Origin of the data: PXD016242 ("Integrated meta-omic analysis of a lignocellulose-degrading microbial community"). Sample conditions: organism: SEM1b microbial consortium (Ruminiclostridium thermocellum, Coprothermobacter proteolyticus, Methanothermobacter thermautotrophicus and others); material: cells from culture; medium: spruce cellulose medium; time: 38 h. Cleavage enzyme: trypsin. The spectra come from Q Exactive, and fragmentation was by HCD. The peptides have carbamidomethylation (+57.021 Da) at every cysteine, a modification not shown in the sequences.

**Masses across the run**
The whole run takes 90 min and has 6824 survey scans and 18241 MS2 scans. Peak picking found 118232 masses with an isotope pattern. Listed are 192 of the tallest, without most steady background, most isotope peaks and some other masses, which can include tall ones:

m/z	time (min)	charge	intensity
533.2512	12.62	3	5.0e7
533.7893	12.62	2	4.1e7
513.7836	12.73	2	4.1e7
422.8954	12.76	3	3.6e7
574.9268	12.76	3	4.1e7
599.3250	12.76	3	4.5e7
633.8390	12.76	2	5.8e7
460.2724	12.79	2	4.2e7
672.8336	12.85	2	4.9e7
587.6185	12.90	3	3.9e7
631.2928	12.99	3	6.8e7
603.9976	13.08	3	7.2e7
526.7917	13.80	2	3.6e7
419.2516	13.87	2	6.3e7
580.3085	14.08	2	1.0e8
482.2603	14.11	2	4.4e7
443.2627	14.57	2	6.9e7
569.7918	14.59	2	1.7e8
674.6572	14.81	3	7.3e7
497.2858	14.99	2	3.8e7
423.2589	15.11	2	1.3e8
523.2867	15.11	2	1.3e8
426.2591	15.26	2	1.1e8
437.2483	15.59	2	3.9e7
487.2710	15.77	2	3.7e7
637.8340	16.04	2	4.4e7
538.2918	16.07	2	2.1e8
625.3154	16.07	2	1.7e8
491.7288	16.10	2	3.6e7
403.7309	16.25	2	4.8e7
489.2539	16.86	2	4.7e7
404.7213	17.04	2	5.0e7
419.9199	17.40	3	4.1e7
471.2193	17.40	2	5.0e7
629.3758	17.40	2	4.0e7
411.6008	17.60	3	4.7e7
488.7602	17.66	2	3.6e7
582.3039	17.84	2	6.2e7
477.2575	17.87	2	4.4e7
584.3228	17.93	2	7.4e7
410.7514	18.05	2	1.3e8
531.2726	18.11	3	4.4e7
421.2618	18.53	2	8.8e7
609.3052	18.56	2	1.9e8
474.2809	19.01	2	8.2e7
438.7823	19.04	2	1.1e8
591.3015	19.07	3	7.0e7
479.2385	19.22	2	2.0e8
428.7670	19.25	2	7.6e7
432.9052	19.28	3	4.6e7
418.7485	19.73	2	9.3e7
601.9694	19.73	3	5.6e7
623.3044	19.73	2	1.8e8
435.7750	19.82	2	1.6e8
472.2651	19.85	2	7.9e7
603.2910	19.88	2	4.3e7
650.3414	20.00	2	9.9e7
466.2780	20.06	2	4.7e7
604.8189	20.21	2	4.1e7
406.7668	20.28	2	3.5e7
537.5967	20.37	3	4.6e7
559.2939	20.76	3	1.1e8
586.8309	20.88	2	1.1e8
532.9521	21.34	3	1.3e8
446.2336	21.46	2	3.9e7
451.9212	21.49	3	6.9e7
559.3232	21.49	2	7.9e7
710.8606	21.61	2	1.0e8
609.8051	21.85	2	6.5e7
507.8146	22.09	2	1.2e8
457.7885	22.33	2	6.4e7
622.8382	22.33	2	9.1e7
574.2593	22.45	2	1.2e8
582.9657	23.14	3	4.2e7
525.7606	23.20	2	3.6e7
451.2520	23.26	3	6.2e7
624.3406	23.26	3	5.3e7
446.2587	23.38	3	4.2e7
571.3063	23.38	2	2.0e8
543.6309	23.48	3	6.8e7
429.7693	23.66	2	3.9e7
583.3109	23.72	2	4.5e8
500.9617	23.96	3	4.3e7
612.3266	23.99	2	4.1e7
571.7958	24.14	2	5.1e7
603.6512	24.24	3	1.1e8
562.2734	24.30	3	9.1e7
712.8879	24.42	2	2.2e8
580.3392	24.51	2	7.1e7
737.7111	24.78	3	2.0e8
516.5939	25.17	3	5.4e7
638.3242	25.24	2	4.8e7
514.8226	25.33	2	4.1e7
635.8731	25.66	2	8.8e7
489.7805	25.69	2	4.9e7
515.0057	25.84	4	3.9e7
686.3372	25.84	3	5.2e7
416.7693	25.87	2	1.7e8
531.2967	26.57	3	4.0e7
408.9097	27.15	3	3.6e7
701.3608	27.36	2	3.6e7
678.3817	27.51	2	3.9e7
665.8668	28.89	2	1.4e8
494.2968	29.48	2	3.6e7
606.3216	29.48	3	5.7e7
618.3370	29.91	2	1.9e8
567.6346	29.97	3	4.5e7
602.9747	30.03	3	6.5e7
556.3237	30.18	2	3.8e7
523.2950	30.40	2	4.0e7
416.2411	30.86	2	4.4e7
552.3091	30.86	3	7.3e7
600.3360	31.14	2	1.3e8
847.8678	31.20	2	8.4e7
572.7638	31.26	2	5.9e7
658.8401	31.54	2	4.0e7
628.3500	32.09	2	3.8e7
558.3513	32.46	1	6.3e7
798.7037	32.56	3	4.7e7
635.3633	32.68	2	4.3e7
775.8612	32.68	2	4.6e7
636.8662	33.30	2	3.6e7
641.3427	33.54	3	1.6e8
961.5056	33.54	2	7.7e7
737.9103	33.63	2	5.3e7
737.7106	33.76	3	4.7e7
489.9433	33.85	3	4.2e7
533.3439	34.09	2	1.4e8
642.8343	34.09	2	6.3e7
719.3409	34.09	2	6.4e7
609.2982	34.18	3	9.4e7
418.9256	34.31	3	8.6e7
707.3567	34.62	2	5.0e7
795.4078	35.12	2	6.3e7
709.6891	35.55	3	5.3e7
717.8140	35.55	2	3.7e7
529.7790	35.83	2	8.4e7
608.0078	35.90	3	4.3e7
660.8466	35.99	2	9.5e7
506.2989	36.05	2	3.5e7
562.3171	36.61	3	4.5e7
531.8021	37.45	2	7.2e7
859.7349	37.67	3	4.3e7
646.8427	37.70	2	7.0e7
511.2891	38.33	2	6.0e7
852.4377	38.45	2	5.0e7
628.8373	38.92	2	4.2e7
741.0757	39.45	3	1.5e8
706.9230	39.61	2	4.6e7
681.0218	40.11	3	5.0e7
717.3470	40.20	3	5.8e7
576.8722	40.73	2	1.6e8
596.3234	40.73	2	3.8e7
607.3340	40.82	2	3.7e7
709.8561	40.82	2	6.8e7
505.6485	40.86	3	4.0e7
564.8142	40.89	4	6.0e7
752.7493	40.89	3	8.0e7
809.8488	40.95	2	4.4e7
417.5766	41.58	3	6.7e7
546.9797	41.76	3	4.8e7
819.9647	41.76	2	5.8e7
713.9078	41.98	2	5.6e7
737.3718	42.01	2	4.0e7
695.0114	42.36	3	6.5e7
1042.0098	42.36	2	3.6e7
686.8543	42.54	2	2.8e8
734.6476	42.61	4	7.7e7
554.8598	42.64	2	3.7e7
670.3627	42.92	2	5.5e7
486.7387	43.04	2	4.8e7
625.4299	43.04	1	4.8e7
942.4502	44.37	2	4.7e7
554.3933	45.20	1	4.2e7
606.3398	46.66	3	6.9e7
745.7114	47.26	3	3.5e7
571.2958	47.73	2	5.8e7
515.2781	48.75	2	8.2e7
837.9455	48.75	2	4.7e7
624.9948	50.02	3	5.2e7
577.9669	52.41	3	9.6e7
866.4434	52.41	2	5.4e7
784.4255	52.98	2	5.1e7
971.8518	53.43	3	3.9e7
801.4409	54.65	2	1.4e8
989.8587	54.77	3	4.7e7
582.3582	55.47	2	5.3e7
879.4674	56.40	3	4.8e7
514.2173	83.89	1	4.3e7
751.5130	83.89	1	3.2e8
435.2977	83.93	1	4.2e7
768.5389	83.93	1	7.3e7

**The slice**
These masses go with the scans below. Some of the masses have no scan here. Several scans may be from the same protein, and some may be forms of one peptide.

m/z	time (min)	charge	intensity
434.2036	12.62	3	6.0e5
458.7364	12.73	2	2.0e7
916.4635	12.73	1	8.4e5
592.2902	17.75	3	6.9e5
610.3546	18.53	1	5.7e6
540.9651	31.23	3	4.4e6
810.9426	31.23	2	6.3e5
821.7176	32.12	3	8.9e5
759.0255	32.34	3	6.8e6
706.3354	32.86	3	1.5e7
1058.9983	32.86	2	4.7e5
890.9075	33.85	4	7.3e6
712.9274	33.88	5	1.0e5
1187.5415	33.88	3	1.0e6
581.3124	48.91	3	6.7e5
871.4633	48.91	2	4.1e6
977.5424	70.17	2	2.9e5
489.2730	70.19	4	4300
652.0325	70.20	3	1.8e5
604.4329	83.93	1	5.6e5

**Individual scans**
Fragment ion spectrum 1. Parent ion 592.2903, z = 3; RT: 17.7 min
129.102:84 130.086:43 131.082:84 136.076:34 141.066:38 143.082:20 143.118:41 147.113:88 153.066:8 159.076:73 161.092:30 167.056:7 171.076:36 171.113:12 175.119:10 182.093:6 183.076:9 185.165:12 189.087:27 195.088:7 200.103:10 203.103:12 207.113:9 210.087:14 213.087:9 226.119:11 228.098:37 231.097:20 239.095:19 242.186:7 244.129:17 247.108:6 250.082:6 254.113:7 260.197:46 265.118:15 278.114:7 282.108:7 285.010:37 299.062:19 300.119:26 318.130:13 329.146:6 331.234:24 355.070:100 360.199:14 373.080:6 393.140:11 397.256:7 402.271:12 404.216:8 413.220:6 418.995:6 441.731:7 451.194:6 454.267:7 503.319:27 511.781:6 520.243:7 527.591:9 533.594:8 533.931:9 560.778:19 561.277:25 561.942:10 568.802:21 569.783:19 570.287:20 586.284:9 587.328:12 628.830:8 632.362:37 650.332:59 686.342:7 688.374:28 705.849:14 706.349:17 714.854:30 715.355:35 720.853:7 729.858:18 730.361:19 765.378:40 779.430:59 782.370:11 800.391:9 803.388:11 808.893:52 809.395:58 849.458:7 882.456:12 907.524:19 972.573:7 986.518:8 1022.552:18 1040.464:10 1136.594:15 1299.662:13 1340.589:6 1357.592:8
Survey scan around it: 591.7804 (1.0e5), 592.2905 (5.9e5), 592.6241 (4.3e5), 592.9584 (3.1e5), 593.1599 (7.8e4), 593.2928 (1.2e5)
Explained peaks:
147.113	y1 +K
260.197	y2 +I
331.234	y3 +A
402.271	y4 +A
503.319	y5 +T
632.362	y6 +E
779.430	y7 +F
907.524	y8 +K
454.267	y8++
1022.552	y9 +D
511.781	y9++
1136.594	y10 +N
568.802	y10++
1299.662	y11 +Y
650.332	y11++
714.854	y12++ +E
765.378	y13++ +T
808.893	y14++ +S
159.076	b2 +GT
129.102	y1-H2O
130.086	y1-NH3
242.186	y2-H2O
705.849	y12-H2O++
141.066	b2-H2O
228.098	b3-H2O
329.146	b4-H2O
131.082	a2
586.284	prec-H2O+++
143.082	int AA
161.092	int TS-CO
171.076	int TS-H2O
189.087	int TS
203.103	int TE-CO
213.087	int TE-H2O
231.097	int TE
244.129	int DK
278.114	int YN
300.119	int STE-H2O
318.130	int STE
393.140	int YND
520.243	int DKFE
136.076	imm(Y)
706.349	y12-H2O++ isotope
715.355	y12++ isotope
809.395	y14++ isotope
Match: GTSTEYNDKFETAAIK [99%]

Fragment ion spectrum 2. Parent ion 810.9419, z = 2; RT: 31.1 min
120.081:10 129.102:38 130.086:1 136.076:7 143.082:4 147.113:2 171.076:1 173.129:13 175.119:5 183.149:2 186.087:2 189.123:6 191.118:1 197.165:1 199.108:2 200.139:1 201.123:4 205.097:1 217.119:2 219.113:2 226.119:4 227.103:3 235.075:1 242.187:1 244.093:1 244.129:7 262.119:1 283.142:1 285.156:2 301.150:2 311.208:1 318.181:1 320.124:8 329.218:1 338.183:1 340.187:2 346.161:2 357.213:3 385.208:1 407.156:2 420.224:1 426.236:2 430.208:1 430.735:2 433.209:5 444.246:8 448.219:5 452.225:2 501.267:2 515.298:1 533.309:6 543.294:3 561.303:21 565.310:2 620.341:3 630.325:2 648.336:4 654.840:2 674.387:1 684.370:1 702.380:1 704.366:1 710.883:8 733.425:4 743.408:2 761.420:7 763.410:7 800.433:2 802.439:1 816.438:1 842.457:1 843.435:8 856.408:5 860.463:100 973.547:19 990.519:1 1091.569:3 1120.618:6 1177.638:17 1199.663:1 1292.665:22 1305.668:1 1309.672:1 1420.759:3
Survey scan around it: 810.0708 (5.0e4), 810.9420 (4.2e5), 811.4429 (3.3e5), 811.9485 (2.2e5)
Explained peaks:
175.119	y1 +R
338.183	y2 +Y
452.225	y3 +N
565.310	y4 +I
763.410	y6 +PT
860.463	y7 +P
430.735	y7++
973.547	y8 +L
1120.618	y9 +F
1177.638	y10 +G
1292.665	y11 +D
1420.759	y12 +K
710.883	y12++
201.123	b2 +SI
329.218	b3 +K
444.246	b4 +D
501.267	b5 +G
648.336	b6 +F
761.420	b7 +L
842.457	y7-H2O
843.435	y7-NH3
311.208	b3-H2O
426.236	b4-H2O
630.325	b6-H2O
743.408	b7-H2O
173.129	a2
620.341	a6
733.425	a7
199.108	int PT
205.097	int GF
242.187	int IK
244.129	int KD
301.150	int KDG
318.181	int GFL
320.124	int DGF
357.213	int IKD
433.209	int DGFL
448.219	int KDGF
120.081	imm(F)
136.076	imm(Y)
Match: SIKDGFLPPTINYR [99%]

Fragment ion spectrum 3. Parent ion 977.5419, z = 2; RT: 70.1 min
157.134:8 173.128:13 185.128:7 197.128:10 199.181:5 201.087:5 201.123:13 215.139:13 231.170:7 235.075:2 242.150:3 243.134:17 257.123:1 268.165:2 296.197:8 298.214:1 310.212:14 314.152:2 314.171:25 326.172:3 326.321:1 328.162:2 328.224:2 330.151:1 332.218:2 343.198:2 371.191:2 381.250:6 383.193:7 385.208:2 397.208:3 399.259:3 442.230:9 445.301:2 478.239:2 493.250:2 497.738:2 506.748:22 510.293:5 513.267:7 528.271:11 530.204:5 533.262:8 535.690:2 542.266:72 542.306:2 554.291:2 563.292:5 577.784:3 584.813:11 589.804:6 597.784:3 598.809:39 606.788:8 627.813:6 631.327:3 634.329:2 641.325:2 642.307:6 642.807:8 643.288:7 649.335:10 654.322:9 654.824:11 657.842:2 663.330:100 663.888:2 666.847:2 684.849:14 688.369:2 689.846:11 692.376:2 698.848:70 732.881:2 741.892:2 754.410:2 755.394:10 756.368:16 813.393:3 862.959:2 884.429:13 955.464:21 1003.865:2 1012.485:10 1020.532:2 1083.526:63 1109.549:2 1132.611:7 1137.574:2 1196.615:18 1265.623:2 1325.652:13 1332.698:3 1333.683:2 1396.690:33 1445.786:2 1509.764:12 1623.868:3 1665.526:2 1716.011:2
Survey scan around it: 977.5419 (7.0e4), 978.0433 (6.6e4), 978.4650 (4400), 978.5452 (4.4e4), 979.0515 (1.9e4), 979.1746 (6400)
Explained peaks:
231.170	y2 +VL
332.218	y3 +T
445.301	y4 +I
235.075	b2 +SM(+15.99)
530.204	b5 +TGH
643.288	b6 +L
756.368	b7 +L
813.393	b8 +G
884.429	b9 +A
955.464	b10 +A
478.239	b10++
1012.485	b11 +G
506.748	b11++
1083.526	b12 +A
542.266	b12++
1196.615	b13 +I
598.809	b13++
1325.652	b14 +E
663.330	b14++
1396.690	b15 +A
698.848	b15++
1509.764	b16 +I
755.394	b16++
692.376	b7-CH4SO
497.738	b11-H2O++
533.262	b12-H2O++
1132.611	b13-CH4SO
589.804	b13-H2O++
654.322	b14-H2O++
1332.698	b15-CH4SO
689.846	b15-H2O++
157.134	int AI-CO
173.128	int TV-CO
185.128	int AI
197.128	int IT-H2O
201.087	int EA
201.123	int TV
215.139	int IT
242.150	int LGA
243.134	int IE
257.123	int GAAG
298.214	int AII
310.212	int IIT-H2O
314.171	int AIE
328.224	int IIT
371.191	int GAIE
385.208	int AIEA
399.259	int AIIT
654.824	b14-H2O++ isotope
Match: SM(+15.99)TGHLLGAAGAIEAIITVL [99%]

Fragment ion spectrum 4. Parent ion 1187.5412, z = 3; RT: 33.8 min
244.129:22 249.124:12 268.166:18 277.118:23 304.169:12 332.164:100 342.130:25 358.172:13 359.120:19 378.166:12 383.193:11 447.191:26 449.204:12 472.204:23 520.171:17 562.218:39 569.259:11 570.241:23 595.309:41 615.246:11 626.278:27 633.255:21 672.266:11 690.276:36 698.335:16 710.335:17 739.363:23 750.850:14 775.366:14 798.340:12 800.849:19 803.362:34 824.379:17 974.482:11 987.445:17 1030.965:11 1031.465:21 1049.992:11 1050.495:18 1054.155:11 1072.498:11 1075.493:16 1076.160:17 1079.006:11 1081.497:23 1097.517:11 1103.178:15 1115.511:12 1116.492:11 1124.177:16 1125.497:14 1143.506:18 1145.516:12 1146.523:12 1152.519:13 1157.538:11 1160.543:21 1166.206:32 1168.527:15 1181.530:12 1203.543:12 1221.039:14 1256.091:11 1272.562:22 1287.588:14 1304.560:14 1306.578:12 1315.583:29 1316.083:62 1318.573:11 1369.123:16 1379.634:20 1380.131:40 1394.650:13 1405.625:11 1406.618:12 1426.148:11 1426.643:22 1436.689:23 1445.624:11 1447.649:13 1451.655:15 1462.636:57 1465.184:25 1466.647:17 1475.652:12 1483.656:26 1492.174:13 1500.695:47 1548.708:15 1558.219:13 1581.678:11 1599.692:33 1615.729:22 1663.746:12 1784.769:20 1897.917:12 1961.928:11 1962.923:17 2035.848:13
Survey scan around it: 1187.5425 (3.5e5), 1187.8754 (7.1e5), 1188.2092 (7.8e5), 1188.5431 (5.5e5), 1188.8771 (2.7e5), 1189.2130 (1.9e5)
Explained peaks:
595.309	y5
710.335	y6 +D
824.379	y7 +N
987.445	y8 +Y
1116.492	y9 +E
1304.560	y11 +ST
1405.625	y12 +T
1462.636	y13 +G
1599.692	y14 +H
1784.769	y16 +NA
1030.965	y18++ +YI
1315.583	y23++
1379.634	y24++ +K
332.164	b3 +M(+15.99)AI
447.191	b4 +D
562.218	b5 +D
633.255	b6 +A
690.276	b7 +G
803.362	b8 +I
1500.695	b14
750.850	b14++
1663.746	b15 +Y
1961.928	b18 +INA
1049.992	b19++ +H
1287.588	b24++
1369.123	b25++ +Y
1426.148	b26++ +N
1483.656	b27++ +D
449.204	y4-H2O
1581.678	y14-H2O
1306.578	y23-H2O++
1548.708	y28-H2O++
268.166	b3-CH4SO
383.193	b4-CH4SO
569.259	b6-CH4SO
615.246	b6-H2O
626.278	b7-CH4SO
672.266	b7-H2O
739.363	b8-CH4SO
1436.689	b14-CH4SO
1897.917	b18-CH4SO
304.169	a3
775.366	a8
1166.206	prec-CH4SO+++
1181.530	prec-H2O+++
244.129	int DK
249.124	int FE-CO
277.118	int FE
342.130	int PED
358.172	int NDK
359.120	int DDAG
378.166	int FET
570.241	int PEDID
1031.465	y18++ isotope
1050.495	b19++ isotope
1316.083	y23++ isotope
1380.131	y24++ isotope
1406.618	y12 isotope
1426.643	b26++ isotope
1962.923	b18 isotope
Match: M(+15.99)AIDDAGIKPEDIDYINAHGTSTEYNDKFETA [99%]

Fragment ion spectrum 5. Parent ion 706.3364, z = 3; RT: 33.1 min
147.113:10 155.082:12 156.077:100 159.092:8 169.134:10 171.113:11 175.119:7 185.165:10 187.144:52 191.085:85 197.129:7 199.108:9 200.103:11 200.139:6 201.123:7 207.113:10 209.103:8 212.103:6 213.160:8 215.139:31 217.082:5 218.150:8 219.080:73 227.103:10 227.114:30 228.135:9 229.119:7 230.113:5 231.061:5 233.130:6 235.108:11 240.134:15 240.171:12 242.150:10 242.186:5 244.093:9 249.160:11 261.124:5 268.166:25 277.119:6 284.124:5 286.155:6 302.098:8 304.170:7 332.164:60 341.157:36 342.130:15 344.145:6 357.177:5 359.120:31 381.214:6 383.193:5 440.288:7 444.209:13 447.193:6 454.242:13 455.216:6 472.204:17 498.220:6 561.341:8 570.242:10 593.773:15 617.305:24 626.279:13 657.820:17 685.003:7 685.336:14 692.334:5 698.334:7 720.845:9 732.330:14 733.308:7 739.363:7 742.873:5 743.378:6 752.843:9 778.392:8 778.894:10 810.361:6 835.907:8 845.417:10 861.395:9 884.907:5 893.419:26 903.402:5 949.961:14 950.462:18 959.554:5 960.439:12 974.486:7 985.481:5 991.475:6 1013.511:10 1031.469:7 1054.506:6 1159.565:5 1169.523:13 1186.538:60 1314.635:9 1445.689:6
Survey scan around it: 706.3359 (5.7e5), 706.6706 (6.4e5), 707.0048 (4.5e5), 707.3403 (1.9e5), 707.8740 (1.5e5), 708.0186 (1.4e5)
Against scan 4, the neutral mass is about 1443.61 Da lighter. Shared peaks include that scan's b3 and b4. Shifted by that mass, divided by the ion's charge: that scan's y14 to 156.077 (y1 here), y16 to 341.157 (y3 here), y23++ to 593.773 (y10++ here), y24++ to 657.820 (y11++ here).
Explained peaks:
156.077	y1 +H
227.114	y2 +A
341.157	y3 +N
454.242	y4 +I
617.305	y5 +Y
732.330	y6 +D
845.417	y7 +I
960.439	y8 +D
1186.538	y10 +PE
593.773	y10++
1314.635	y11 +K
657.820	y11++
742.873	y13++ +GI
778.392	y14++ +A
835.907	y15++ +D
893.419	y16++ +D
949.961	y17++ +I
985.481	y18++ +A
219.080	b2 +M(+15.99)A
332.164	b3 +I
447.193	b4 +D
209.103	y2-H2O
1169.523	y10-NH3
884.907	y16-NH3++
155.082	b2-CH4SO
268.166	b3-CH4SO
383.193	b4-CH4SO
498.220	b5-CH4SO
626.279	b7-CH4SO
739.363	b8-CH4SO
191.085	a2
304.170	a3
685.003	prec-CH4SO+++
171.113	int GI
199.108	int PE-CO
200.139	int IN-CO
201.123	int ID-CO
227.103	int PE
228.135	int IN
229.119	int ID
231.061	int DD
242.150	int AGI
242.186	int IK
244.093	int DAG
302.098	int DDA
342.130	int PED
344.145	int IDD
357.177	int DAGI
359.120	int DDAG
455.216	int PEDI
570.242	int PEDID
733.308	int PEDIDY
685.336	prec-CH4SO+++ isotope
743.378	y13++ isotope
778.894	y14++ isotope
950.462	y17++ isotope
Match: M(+15.99)AIDDAGIKPEDIDYINAH [99%]

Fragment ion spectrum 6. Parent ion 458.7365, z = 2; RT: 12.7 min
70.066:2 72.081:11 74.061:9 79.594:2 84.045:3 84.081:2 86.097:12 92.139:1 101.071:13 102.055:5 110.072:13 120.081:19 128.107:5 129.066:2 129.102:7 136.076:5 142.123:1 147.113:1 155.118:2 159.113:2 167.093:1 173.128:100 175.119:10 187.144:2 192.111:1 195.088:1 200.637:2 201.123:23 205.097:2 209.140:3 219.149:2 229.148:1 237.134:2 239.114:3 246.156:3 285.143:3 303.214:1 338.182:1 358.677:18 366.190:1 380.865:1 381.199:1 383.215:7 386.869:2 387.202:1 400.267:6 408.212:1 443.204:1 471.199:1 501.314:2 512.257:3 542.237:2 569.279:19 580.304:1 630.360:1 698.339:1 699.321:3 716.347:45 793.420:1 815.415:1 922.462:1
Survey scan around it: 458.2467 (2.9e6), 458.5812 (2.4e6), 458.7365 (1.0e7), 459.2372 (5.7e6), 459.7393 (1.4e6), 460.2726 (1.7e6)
Explained peaks:
175.119	y1 +R
246.156	y2 +A
383.215	y3 +H
512.257	y4 +E
569.279	y5 +G
285.143	y5++
716.347	y6 +F
358.677	y6++
815.415	y7 +V
408.212	y7++
201.123	b2 +TV
366.190	y3-NH3
698.339	y6-H2O
699.321	y6-NH3
387.202	b4-H2O
74.061	a1
173.128	a2
205.097	int FG
471.199	int FGEH
72.081	imm(V)
84.045	imm(E-H2O)
102.055	imm(E)
110.072	imm(H)
120.081	imm(F)
Match: TVFGEHAR [99%]

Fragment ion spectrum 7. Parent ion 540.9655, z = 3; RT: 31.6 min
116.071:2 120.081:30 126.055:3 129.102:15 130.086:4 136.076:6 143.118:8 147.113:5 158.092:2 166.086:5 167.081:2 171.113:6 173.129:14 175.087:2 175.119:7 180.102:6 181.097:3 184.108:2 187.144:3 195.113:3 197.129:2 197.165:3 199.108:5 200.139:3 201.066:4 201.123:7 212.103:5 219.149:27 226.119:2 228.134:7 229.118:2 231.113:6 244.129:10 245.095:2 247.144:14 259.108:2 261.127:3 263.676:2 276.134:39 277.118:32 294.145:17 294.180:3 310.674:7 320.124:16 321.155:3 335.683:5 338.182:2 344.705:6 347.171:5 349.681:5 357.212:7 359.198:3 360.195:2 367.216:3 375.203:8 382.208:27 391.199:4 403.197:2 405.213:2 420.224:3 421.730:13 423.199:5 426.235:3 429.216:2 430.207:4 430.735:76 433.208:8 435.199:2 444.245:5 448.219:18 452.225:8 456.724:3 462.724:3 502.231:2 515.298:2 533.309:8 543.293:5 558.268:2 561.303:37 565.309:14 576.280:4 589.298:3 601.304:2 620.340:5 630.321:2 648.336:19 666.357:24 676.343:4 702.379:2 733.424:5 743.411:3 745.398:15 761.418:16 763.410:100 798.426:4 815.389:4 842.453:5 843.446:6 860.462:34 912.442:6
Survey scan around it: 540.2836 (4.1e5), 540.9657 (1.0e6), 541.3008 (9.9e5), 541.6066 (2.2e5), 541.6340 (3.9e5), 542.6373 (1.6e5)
The same neutral mass as scan 2, at another charge and at about the same time. The peaks in common include scan 2's b7, y1, y2, y3, y4, y6, y7 and y7++.
Explained peaks:
175.119	y1 +R
338.182	y2 +Y
452.225	y3 +N
565.309	y4 +I
666.357	y5 +T
763.410	y6 +P
382.208	y6++
860.462	y7 +P
430.735	y7++
201.123	b2 +SI
444.245	b4 +KD
648.336	b6 +GF
761.418	b7 +L
158.092	y1-NH3
321.155	y2-NH3
435.199	y3-NH3
745.398	y6-H2O
842.453	y7-H2O
421.730	y7-H2O++
426.235	b4-H2O
630.321	b6-H2O
743.411	b7-H2O
173.129	a2
620.340	a6
733.424	a7
171.113	int PT-CO
181.097	int PT-H2O
195.113	int PP
199.108	int PT
200.139	int IN-CO
228.134	int IN
244.129	int KD
320.124	int DGF
357.212	int IKD
391.199	int INY
433.208	int DGFL
448.219	int KDGF
589.298	int PTINY
120.081	imm(F)
136.076	imm(Y)
Match: SIKDGFLPPTINYR [99%]

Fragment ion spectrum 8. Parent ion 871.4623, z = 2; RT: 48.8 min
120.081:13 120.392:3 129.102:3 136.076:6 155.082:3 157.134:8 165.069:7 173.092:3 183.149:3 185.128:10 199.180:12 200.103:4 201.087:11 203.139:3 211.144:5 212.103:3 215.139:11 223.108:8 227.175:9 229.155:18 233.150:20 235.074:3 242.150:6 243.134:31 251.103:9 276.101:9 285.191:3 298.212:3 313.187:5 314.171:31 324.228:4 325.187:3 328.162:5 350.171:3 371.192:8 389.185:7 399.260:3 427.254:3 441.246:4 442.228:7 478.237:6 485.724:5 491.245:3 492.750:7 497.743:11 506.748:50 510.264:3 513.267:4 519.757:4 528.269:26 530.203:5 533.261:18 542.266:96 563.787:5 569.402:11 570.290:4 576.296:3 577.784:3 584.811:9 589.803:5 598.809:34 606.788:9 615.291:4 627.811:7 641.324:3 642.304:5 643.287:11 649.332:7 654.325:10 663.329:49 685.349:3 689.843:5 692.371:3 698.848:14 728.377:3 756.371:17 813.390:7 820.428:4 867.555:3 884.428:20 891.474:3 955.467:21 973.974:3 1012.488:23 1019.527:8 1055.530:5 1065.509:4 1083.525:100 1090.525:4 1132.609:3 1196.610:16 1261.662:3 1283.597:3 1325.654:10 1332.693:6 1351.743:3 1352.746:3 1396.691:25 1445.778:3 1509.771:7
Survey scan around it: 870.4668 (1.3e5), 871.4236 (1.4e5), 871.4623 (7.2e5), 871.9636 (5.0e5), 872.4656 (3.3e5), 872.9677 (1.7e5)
Relative to scan 3, this peptide measures about 212.16 Da lighter. Shared peaks include scan 3's b12++, b13, b13++, b14, b14++, b15, b15++ and b16. Moved by the same mass: that scan's y4 to 233.150 (y2 here).
Explained peaks:
233.150	y2 +IT
235.074	b2 +SM(+15.99)
530.203	b5 +TGH
643.287	b6 +L
756.371	b7 +L
813.390	b8 +G
884.428	b9 +A
955.467	b10 +A
478.237	b10++
1012.488	b11 +G
506.748	b11++
1083.525	b12 +A
542.266	b12++
1196.610	b13 +I
598.809	b13++
1325.654	b14 +E
663.329	b14++
1396.691	b15 +A
698.848	b15++
1509.771	b16 +I
215.139	y2-H2O
399.260	y4-H2O
692.371	b7-CH4SO
820.428	b9-CH4SO
891.474	b10-CH4SO
497.743	b11-H2O++
1019.527	b12-CH4SO
1065.509	b12-H2O
533.261	b12-H2O++
1132.609	b13-CH4SO
589.803	b13-H2O++
1261.662	b14-CH4SO
654.325	b14-H2O++
1332.693	b15-CH4SO
689.843	b15-H2O++
1445.778	b16-CH4SO
615.291	a6
728.377	a7
1055.530	a12
157.134	int AI-CO
173.092	int EA-CO
185.128	int AI
199.180	int LL-CO
200.103	int GAA
201.087	int EA
227.175	int LL
242.150	int LGA
243.134	int IE
298.212	int AII
313.187	int LGAA
314.171	int AIE
371.192	int GAIE
427.254	int IEAI
Match: SM(+15.99)TGHLLGAAGAIEAIIT [98%]

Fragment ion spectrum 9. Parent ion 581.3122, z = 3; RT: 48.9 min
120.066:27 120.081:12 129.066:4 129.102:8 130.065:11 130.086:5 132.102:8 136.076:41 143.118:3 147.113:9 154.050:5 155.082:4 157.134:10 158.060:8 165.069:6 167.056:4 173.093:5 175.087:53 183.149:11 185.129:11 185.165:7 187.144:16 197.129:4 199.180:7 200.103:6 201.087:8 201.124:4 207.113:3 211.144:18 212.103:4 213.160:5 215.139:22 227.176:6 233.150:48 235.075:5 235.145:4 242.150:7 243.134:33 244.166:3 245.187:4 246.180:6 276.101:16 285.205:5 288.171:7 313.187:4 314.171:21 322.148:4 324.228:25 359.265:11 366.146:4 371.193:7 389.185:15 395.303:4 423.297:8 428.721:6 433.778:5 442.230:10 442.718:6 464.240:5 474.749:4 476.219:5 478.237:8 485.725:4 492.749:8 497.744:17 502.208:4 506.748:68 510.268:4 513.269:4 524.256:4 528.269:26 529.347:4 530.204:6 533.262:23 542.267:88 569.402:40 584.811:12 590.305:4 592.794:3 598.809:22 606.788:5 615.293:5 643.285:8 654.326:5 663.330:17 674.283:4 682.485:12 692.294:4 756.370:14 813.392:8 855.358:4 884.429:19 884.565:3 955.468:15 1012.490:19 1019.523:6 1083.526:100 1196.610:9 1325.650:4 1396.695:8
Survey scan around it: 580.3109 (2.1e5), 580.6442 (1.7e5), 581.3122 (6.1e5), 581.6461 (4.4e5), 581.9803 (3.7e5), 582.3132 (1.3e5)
The same neutral mass as scan 8, at another charge and at about the same time. Recurring here: scan 8's b12, b12++, b13, b13++, b14, b14++, b15 and y2.
Explained peaks:
120.066	y1 +T
233.150	y2 +I
235.075	b2 +SM(+15.99)
530.204	b5 +TGH
643.285	b6 +L
322.148	b6++
756.370	b7 +L
813.392	b8 +G
884.429	b9 +A
442.718	b9++
955.468	b10 +A
478.237	b10++
1012.490	b11 +G
506.748	b11++
1083.526	b12 +A
542.267	b12++
1196.610	b13 +I
598.809	b13++
1325.650	b14 +E
663.330	b14++
1396.695	b15 +A
215.139	y2-H2O
497.744	b11-H2O++
1019.523	b12-CH4SO
533.262	b12-H2O++
654.326	b14-H2O++
502.208	a5
615.293	a6
129.066	int GA
157.134	int AI-CO
173.093	int EA-CO
185.129	int AI
199.180	int LL-CO
200.103	int GAA
201.087	int EA
227.176	int LL
242.150	int LGA
243.134	int IE
313.187	int LGAA
314.171	int AIE
371.193	int GAIE
Match: SM(+15.99)TGHLLGAAGAIEAIIT [99%]

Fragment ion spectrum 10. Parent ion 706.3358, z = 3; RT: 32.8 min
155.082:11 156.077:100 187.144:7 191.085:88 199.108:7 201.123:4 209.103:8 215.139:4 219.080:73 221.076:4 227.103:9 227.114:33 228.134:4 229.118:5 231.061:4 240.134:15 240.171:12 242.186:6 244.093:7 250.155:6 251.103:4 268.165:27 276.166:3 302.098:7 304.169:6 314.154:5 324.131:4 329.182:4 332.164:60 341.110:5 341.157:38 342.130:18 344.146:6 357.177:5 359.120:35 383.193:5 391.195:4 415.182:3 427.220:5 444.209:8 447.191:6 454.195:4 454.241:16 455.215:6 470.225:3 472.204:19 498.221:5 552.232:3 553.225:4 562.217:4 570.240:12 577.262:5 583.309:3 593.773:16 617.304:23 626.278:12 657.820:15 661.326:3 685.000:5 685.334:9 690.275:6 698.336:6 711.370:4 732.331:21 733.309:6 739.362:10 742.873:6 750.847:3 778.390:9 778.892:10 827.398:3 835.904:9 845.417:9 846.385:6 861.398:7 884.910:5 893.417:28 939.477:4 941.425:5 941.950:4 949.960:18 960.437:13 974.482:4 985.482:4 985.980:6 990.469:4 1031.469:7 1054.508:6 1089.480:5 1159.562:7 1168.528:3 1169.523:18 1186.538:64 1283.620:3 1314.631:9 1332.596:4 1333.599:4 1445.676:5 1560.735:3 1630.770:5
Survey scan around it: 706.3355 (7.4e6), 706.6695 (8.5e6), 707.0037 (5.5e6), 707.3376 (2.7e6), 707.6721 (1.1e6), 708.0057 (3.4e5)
Same precursor as scan 5 and at about the same time. The peaks in common include scan 5's y11, y11++, y13++, y14++, y15++, y16++, y17++ and y18++.
Explained peaks:
156.077	y1 +H
227.114	y2 +A
341.157	y3 +N
454.241	y4 +I
617.304	y5 +Y
732.331	y6 +D
845.417	y7 +I
960.437	y8 +D
1089.480	y9 +E
1186.538	y10 +P
593.773	y10++
1314.631	y11 +K
657.820	y11++
742.873	y13++ +GI
778.390	y14++ +A
835.904	y15++ +D
893.417	y16++ +D
949.960	y17++ +I
985.482	y18++ +A
219.080	b2 +M(+15.99)A
332.164	b3 +I
447.191	b4 +D
562.217	b5 +D
690.275	b7 +AG
750.847	b14++
209.103	y2-H2O
324.131	y3-NH3
827.398	y7-H2O
1168.528	y10-H2O
884.910	y16-NH3++
155.082	b2-CH4SO
268.165	b3-CH4SO
314.154	b3-H2O
383.193	b4-CH4SO
498.221	b5-CH4SO
626.278	b7-CH4SO
739.362	b8-CH4SO
191.085	a2
304.169	a3
685.000	prec-CH4SO+++
199.108	int PE-CO
201.123	int ID-CO
227.103	int PE
228.134	int IN
229.118	int ID
231.061	int DD
242.186	int IK
244.093	int DAG
302.098	int DDA
342.130	int PED
344.146	int IDD
357.177	int DAGI
359.120	int DDAG
391.195	int YIN
415.182	int AIDD
455.215	int PEDI
470.225	int KPED
570.240	int PEDID
733.309	int PEDIDY
685.334	prec-CH4SO+++ isotope
778.892	y14++ isotope
985.980	y18++ isotope
Match: M(+15.99)AIDDAGIKPEDIDYINAH [99%]

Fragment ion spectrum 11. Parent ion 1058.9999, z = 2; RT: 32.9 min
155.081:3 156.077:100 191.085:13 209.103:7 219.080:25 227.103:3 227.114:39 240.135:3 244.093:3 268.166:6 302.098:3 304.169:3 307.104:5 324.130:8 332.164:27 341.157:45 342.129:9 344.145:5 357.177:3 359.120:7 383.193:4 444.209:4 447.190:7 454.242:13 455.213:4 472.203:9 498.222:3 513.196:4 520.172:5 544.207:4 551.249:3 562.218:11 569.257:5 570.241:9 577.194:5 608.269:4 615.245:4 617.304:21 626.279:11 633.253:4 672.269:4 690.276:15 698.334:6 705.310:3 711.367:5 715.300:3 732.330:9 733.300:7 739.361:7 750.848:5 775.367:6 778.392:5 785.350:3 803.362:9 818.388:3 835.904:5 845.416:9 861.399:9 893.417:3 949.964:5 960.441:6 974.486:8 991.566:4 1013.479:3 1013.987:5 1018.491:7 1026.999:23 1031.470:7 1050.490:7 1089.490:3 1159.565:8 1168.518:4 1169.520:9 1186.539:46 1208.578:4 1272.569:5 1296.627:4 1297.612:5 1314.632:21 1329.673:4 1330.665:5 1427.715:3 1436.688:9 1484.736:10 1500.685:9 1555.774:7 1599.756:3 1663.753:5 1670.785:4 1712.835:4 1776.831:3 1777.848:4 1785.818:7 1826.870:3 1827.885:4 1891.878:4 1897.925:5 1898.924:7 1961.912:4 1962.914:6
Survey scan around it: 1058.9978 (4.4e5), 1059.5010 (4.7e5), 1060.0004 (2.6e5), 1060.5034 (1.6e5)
Same neutral mass as scan 10, in a different charge state and at about the same time. Shared peaks include scan 10's y8, y9, y10, y11, y14++, y15++, y16++ and y17++.
Explained peaks:
156.077	y1 +H
227.114	y2 +A
341.157	y3 +N
454.242	y4 +I
617.304	y5 +Y
732.330	y6 +D
845.416	y7 +I
960.441	y8 +D
1089.490	y9 +E
1186.539	y10 +P
1314.632	y11 +K
1427.715	y12 +I
1484.736	y13 +G
1555.774	y14 +A
778.392	y14++
835.904	y15++ +D
1785.818	y16 +D
893.417	y16++
1898.924	y17 +I
949.964	y17++
219.080	b2 +M(+15.99)A
332.164	b3 +I
447.190	b4 +D
562.218	b5 +D
633.253	b6 +A
690.276	b7 +G
803.362	b8 +I
1272.569	b12
1500.685	b14 +ID
750.848	b14++
1663.753	b15 +Y
1776.831	b16 +I
1961.912	b18 +NA
209.103	y2-H2O
324.130	y3-NH3
715.300	y6-NH3
1168.518	y10-H2O
1169.520	y10-NH3
1296.627	y11-H2O
1297.612	y11-NH3
155.081	b2-CH4SO
268.166	b3-CH4SO
383.193	b4-CH4SO
498.222	b5-CH4SO
544.207	b5-H2O
569.257	b6-CH4SO
615.245	b6-H2O
626.279	b7-CH4SO
672.269	b7-H2O
739.361	b8-CH4SO
785.350	b8-H2O
1208.578	b12-CH4SO
1436.688	b14-CH4SO
1599.756	b15-CH4SO
1712.835	b16-CH4SO
1826.870	b17-CH4SO
1897.925	b18-CH4SO
191.085	a2
304.169	a3
775.367	a8
1026.999	prec-CH4SO++
1050.490	prec-NH3++
227.103	int PE
244.093	int DAG
302.098	int DDA
342.129	int PED
344.145	int IDD
357.177	int DAGI
359.120	int DDAG
455.213	int PEDI
570.241	int PEDID
733.300	int PEDIDY
1777.848	b16 isotope
1827.885	b17-CH4SO isotope
1962.914	b18 isotope
Match: M(+15.99)AIDDAGIKPEDIDYINAH [99%]

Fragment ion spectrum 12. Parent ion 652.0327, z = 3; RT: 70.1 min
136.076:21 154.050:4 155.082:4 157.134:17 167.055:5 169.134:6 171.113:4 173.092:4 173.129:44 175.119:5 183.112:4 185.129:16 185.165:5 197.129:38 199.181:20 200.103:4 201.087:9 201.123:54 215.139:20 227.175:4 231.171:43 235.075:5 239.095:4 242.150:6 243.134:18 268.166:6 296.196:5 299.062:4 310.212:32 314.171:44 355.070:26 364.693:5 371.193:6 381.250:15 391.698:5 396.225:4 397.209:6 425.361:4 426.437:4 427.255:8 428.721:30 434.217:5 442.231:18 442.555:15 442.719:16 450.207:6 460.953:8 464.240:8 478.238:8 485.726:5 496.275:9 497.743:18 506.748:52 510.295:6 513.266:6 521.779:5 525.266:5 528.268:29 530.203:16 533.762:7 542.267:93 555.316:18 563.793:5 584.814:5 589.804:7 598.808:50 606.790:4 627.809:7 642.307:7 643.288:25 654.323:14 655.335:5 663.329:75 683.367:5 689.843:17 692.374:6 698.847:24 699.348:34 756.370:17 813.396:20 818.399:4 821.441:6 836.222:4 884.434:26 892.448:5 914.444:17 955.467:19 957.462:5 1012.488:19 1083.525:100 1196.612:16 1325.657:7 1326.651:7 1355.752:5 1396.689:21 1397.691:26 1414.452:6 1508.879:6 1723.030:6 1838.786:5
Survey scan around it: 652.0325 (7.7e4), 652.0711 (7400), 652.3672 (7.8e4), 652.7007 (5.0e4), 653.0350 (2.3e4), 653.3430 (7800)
Same neutral mass as scan 3, in a different charge state and at about the same time. The peaks in common include scan 3's b12++, b13, b13++, b14, b14++, b15, b15++ and y2.
Explained peaks:
231.171	y2 +VL
235.075	b2 +SM(+15.99)
530.203	b5 +TGH
643.288	b6 +L
756.370	b7 +L
813.396	b8 +G
884.434	b9 +A
442.719	b9++
955.467	b10 +A
478.238	b10++
1012.488	b11 +G
506.748	b11++
1083.525	b12 +A
542.267	b12++
1196.612	b13 +I
598.808	b13++
1325.657	b14 +E
663.329	b14++
1396.689	b15 +A
698.847	b15++
692.374	b7-CH4SO
497.743	b11-H2O++
589.804	b13-H2O++
654.323	b14-H2O++
689.843	b15-H2O++
157.134	int AI-CO
171.113	int LG
173.092	int EA-CO
173.129	int TV-CO
183.112	int TV-H2O
185.129	int AI
197.129	int IT-H2O
199.181	int LL-CO
200.103	int GAA
201.087	int EA
201.123	int TV
215.139	int IT
227.175	int LL
242.150	int LGA
243.134	int IE
314.171	int AIE
371.193	int GAIE
427.255	int IEAI
699.348	b15++ isotope
1326.651	b14 isotope
1397.691	b15 isotope
Match: SM(+15.99)TGHLLGAAGAIEAIITVL [99%]

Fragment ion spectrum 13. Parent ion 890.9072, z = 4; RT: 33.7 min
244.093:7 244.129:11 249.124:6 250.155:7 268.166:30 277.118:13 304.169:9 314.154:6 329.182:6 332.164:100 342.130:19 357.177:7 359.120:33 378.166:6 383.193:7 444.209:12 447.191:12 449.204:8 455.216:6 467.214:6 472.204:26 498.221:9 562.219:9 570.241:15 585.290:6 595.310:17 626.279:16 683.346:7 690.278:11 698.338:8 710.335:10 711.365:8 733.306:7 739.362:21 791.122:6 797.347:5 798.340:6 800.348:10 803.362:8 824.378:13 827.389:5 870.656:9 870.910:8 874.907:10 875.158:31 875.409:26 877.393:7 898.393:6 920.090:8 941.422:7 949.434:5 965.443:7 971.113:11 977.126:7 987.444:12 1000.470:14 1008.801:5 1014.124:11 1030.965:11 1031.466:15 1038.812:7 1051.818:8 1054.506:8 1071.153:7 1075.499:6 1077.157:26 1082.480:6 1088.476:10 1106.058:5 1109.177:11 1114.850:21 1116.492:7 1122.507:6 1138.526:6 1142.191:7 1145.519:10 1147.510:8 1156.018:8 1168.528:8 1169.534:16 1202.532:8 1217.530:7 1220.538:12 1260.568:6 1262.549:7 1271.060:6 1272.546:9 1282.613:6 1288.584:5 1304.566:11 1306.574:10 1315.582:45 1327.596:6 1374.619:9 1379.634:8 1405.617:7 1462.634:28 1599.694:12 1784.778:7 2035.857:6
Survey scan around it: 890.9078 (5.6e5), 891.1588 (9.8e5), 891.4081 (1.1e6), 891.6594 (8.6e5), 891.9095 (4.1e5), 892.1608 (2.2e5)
The same neutral mass as scan 4, in a different charge state and at about the same time. Shared peaks include that scan's y11, y12, y13, y14, y16, y18++, y23++ and y24++.
Explained peaks:
467.214	y4
595.310	y5 +K
710.335	y6 +D
824.378	y7 +N
987.444	y8 +Y
1116.492	y9 +E
1217.530	y10 +T
1304.566	y11 +S
1405.617	y12 +T
1462.634	y13 +G
1599.694	y14 +H
800.348	y14++
1784.778	y16 +NA
949.434	y17++ +I
1030.965	y18++ +Y
1088.476	y19++ +D
1202.532	y21++ +DI
1315.582	y23++ +PE
877.393	y23+++
1379.634	y24++ +K
920.090	y24+++
1000.470	y27+++ +AGI
1038.812	y28+++ +D
1077.157	y29+++ +D
1114.850	y30+++ +I
1138.526	y31+++ +A
332.164	b3 +M(+15.99)AI
447.191	b4 +D
562.219	b5 +D
690.278	b7 +AG
803.362	b8 +I
449.204	y4-H2O
1306.574	y23-H2O++
268.166	b3-CH4SO
314.154	b3-H2O
383.193	b4-CH4SO
498.221	b5-CH4SO
626.279	b7-CH4SO
739.362	b8-CH4SO
304.169	a3
874.907	prec-CH4SO++++
244.093	int DAG
244.129	int DK
249.124	int FE-CO
277.118	int FE
342.130	int PED
357.177	int DAGI
359.120	int DDAG
378.166	int FET
455.216	int PEDI
570.241	int PEDID
733.306	int PEDIDY
875.158	prec-CH4SO++++ isotope
875.409	prec-CH4SO++++ 2nd isotope
1031.466	y18++ isotope
Match: M(+15.99)AIDDAGIKPEDIDYINAHGTSTEYNDKFETA [99%]

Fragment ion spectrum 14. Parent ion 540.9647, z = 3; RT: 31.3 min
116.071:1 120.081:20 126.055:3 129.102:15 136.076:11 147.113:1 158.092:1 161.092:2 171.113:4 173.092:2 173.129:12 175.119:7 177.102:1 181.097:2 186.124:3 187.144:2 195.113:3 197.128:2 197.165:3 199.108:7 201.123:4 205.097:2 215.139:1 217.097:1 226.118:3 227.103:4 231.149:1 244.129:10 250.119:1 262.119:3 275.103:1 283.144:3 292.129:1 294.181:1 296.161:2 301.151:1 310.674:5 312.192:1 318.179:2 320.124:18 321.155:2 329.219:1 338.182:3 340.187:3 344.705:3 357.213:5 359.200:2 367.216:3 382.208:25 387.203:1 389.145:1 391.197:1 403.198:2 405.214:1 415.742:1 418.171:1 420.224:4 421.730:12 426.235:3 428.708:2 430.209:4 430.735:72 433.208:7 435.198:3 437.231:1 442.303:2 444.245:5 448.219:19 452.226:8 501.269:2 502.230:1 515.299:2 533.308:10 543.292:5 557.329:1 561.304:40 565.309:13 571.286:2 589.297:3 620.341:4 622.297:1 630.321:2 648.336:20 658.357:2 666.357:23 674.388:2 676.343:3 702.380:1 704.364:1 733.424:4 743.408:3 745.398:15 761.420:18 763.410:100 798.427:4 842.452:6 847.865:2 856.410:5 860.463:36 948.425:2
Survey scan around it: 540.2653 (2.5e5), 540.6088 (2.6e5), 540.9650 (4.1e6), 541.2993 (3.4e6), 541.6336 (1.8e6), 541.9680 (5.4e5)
Same precursor as scan 7 and at about the same time. Recurring here: that scan's y2, y3, y4, y5, y6, y6++, y7 and y7++.
Explained peaks:
175.119	y1 +R
338.182	y2 +Y
452.226	y3 +N
565.309	y4 +I
666.357	y5 +T
763.410	y6 +P
382.208	y6++
860.463	y7 +P
430.735	y7++
201.123	b2 +SI
329.219	b3 +K
444.245	b4 +D
501.269	b5 +G
648.336	b6 +F
761.420	b7 +L
158.092	y1-NH3
321.155	y2-NH3
435.198	y3-NH3
745.398	y6-H2O
842.452	y7-H2O
421.730	y7-H2O++
312.192	b3-NH3
426.235	b4-H2O
630.321	b6-H2O
743.408	b7-H2O
173.129	a2
620.341	a6
733.424	a7
171.113	int PT-CO
177.102	int GF-CO
181.097	int PT-H2O
187.144	int TI-CO
195.113	int PP
197.128	int TI-H2O
199.108	int PT
205.097	int GF
215.139	int TI
244.129	int KD
296.161	int PPT
301.151	int KDG
318.179	int GFL
320.124	int DGF
357.213	int IKD
391.197	int INY
433.208	int DGFL
448.219	int KDGF
589.297	int PTINY
120.081	imm(F)
136.076	imm(Y)
Match: SIKDGFLPPTINYR [99%]

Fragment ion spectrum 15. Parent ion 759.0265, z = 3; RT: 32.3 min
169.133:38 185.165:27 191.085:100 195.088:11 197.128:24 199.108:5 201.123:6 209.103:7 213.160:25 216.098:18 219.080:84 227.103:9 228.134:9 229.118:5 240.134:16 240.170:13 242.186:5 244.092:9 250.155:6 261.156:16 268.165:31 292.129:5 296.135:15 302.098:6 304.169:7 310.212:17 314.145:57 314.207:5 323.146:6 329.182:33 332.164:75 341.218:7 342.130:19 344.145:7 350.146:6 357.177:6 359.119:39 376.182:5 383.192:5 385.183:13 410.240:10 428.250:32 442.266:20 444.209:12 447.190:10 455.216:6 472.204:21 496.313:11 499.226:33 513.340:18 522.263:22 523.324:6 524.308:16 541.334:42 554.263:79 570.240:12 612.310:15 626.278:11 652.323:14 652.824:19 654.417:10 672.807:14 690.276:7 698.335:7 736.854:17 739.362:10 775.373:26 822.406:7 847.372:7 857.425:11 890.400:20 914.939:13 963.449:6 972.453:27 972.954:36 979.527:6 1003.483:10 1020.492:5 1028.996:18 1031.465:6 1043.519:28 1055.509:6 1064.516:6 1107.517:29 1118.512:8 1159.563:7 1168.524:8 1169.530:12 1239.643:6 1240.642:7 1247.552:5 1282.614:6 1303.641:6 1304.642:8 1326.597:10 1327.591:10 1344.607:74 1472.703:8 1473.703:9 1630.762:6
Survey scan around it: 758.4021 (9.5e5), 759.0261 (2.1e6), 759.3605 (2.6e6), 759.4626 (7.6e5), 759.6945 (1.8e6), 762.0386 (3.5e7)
Relative to scan 5, the neutral mass is about 158.07 Da heavier. The peaks in common include scan 5's b2, b3 and b4. Shifted by that mass: that scan's y1 to 314.145 (y3 here), y2 to 385.183 (y4 here), y3 to 499.226 (y5 here), y4 to 612.310 (y6 here), y5 to 775.373 (y7 here).
Explained peaks:
314.145	y3 +HGT
385.183	y4 +A
499.226	y5 +N
612.310	y6 +I
775.373	y7 +Y
890.400	y8 +D
1003.483	y9 +I
1118.512	y10 +D
1247.552	y11 +E
1344.607	y12 +P
672.807	y12++
1472.703	y13 +K
736.854	y13++
857.425	y16++ +AGI
914.939	y17++ +D
972.453	y18++ +D
1028.996	y19++ +I
1064.516	y20++ +A
219.080	b2 +M(+15.99)A
332.164	b3 +I
447.190	b4 +D
690.276	b7 +DAG
296.135	y3-H2O
1326.597	y12-H2O
1327.591	y12-NH3
963.449	y18-H2O++
1055.509	y20-H2O++
268.165	b3-CH4SO
383.192	b4-CH4SO
626.278	b7-CH4SO
739.362	b8-CH4SO
972.954	b18-NH3++
191.085	a2
304.169	a3
195.088	int HG
199.108	int PE-CO
201.123	int ID-CO
209.103	int AH
227.103	int PE
228.134	int IN
229.118	int ID
242.186	int IK
244.092	int DAG
302.098	int DDA
323.146	int NAH
342.130	int PED
344.145	int IDD
357.177	int DAGI
359.119	int DDAG
455.216	int PEDI
570.240	int PEDID
1473.703	y13 isotope
Match: M(+15.99)AIDDAGIKPEDIDYINAHGT [99%]

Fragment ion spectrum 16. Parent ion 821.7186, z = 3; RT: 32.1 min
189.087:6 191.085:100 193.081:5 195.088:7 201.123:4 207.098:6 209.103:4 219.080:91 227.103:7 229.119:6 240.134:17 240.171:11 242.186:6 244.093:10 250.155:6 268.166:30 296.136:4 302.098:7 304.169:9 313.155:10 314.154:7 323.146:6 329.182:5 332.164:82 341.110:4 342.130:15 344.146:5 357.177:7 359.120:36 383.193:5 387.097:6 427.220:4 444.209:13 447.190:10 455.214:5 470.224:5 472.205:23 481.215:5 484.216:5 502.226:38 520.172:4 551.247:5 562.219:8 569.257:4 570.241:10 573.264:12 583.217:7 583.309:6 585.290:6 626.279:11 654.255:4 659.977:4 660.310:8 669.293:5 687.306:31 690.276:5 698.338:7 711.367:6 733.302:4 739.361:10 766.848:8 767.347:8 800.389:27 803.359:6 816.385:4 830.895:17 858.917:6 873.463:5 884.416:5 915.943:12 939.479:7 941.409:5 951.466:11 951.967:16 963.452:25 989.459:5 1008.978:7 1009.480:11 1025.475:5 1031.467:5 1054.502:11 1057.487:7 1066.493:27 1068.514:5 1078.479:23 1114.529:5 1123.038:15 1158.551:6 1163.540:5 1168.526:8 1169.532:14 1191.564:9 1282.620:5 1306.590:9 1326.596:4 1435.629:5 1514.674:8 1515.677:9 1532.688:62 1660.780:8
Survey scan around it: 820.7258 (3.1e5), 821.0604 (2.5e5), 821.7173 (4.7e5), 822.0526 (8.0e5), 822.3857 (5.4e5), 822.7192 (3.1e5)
Against scan 15, the neutral mass is about 188.08 Da heavier. Recurring here: scan 15's b2, b3, b4 and b7. Moved by the same mass: scan 15's y3 to 502.226 (y5 here), y4 to 573.264 (y6 here), y5 to 687.306 (y7 here), y6 to 800.389 (y8 here), y7 to 963.452 (y9 here).
Explained peaks:
207.098	y2 +ST
502.226	y5 +HGT
573.264	y6 +A
687.306	y7 +N
800.389	y8 +I
963.452	y9 +Y
1078.479	y10 +D
1191.564	y11 +I
1306.590	y12 +D
1435.629	y13 +E
1532.688	y14 +P
766.848	y14++
1660.780	y15 +K
830.895	y15++
915.943	y17++ +GI
951.466	y18++ +A
1008.978	y19++ +D
1066.493	y20++ +D
1123.038	y21++ +I
1158.551	y22++ +A
219.080	b2 +M(+15.99)A
332.164	b3 +I
447.190	b4 +D
562.219	b5 +D
690.276	b7 +AG
803.359	b8 +I
189.087	y2-H2O
484.216	y5-H2O
669.293	y7-H2O
1514.674	y14-H2O
1057.487	y20-H2O++
1114.529	y21-NH3++
268.166	b3-CH4SO
314.154	b3-H2O
383.193	b4-CH4SO
569.257	b6-CH4SO
626.279	b7-CH4SO
739.361	b8-CH4SO
1163.540	b22-H2O++
191.085	a2
304.169	a3
195.088	int HG
201.123	int ID-CO
209.103	int AH
227.103	int PE
229.119	int ID
242.186	int IK
244.093	int DAG
296.136	int HGT
302.098	int DDA
323.146	int NAH
342.130	int PED
344.146	int IDD
357.177	int DAGI
359.120	int DDAG
455.214	int PEDI
470.224	int KPED
570.241	int PEDID
733.302	int PEDIDY
767.347	y14++ isotope
951.967	y18++ isotope
1009.480	y19++ isotope
1515.677	y14-H2O isotope
Match: M(+15.99)AIDDAGIKPEDIDYINAHGTST [99%]

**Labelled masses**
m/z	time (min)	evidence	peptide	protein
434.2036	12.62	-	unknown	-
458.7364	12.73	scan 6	TVFGEHAR	3-oxoacyl-[acyl-carrier-protein] synthase 2 (A3DDY7)
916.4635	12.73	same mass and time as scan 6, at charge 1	TVFGEHAR	3-oxoacyl-[acyl-carrier-protein] synthase 2 (A3DDY7)
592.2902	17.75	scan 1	GTSTEYNDKFETAAIK	3-oxoacyl-[acyl-carrier-protein] synthase 2 (A3DDY7)
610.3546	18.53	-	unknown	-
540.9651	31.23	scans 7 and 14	SIKDGFLPPTINYR	3-oxoacyl-[acyl-carrier-protein] synthase 2 (A3DDY7)
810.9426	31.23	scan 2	SIKDGFLPPTINYR	3-oxoacyl-[acyl-carrier-protein] synthase 2 (A3DDY7)
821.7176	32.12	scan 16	M(+15.99)AIDDAGIKPEDIDYINAHGTST	3-oxoacyl-[acyl-carrier-protein] synthase 2 (A3DDY7)
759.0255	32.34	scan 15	M(+15.99)AIDDAGIKPEDIDYINAHGT	3-oxoacyl-[acyl-carrier-protein] synthase 2 (A3DDY7)
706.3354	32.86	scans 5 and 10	M(+15.99)AIDDAGIKPEDIDYINAH	3-oxoacyl-[acyl-carrier-protein] synthase 2 (A3DDY7)
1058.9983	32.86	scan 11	M(+15.99)AIDDAGIKPEDIDYINAH	3-oxoacyl-[acyl-carrier-protein] synthase 2 (A3DDY7)
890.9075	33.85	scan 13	M(+15.99)AIDDAGIKPEDIDYINAHGTSTEYNDKFETA	3-oxoacyl-[acyl-carrier-protein] synthase 2 (A3DDY7)
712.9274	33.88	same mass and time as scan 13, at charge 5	M(+15.99)AIDDAGIKPEDIDYINAHGTSTEYNDKFETA	3-oxoacyl-[acyl-carrier-protein] synthase 2 (A3DDY7)
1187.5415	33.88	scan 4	M(+15.99)AIDDAGIKPEDIDYINAHGTSTEYNDKFETA	3-oxoacyl-[acyl-carrier-protein] synthase 2 (A3DDY7)
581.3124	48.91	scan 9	SM(+15.99)TGHLLGAAGAIEAIIT	3-oxoacyl-[acyl-carrier-protein] synthase 2 (A3DDY7)
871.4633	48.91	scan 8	SM(+15.99)TGHLLGAAGAIEAIIT	3-oxoacyl-[acyl-carrier-protein] synthase 2 (A3DDY7)
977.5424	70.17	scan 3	SM(+15.99)TGHLLGAAGAIEAIITVL	3-oxoacyl-[acyl-carrier-protein] synthase 2 (A3DDY7)
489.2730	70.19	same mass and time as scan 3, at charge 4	SM(+15.99)TGHLLGAAGAIEAIITVL	3-oxoacyl-[acyl-carrier-protein] synthase 2 (A3DDY7)
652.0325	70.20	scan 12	SM(+15.99)TGHLLGAAGAIEAIITVL	3-oxoacyl-[acyl-carrier-protein] synthase 2 (A3DDY7)
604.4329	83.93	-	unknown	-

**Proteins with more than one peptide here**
- Scans 1, 2, 3, 4, 5, 6, 7, 8, 9, 10, 11, 12, 13, 14, 15 and 16: 9 peptides of 3-oxoacyl-[acyl-carrier-protein] synthase 2 (Cthe_0932, A3DDY7, Acetivibrio thermocellus). These scans cover residues 284-326 and 335-368 of its 411 residues.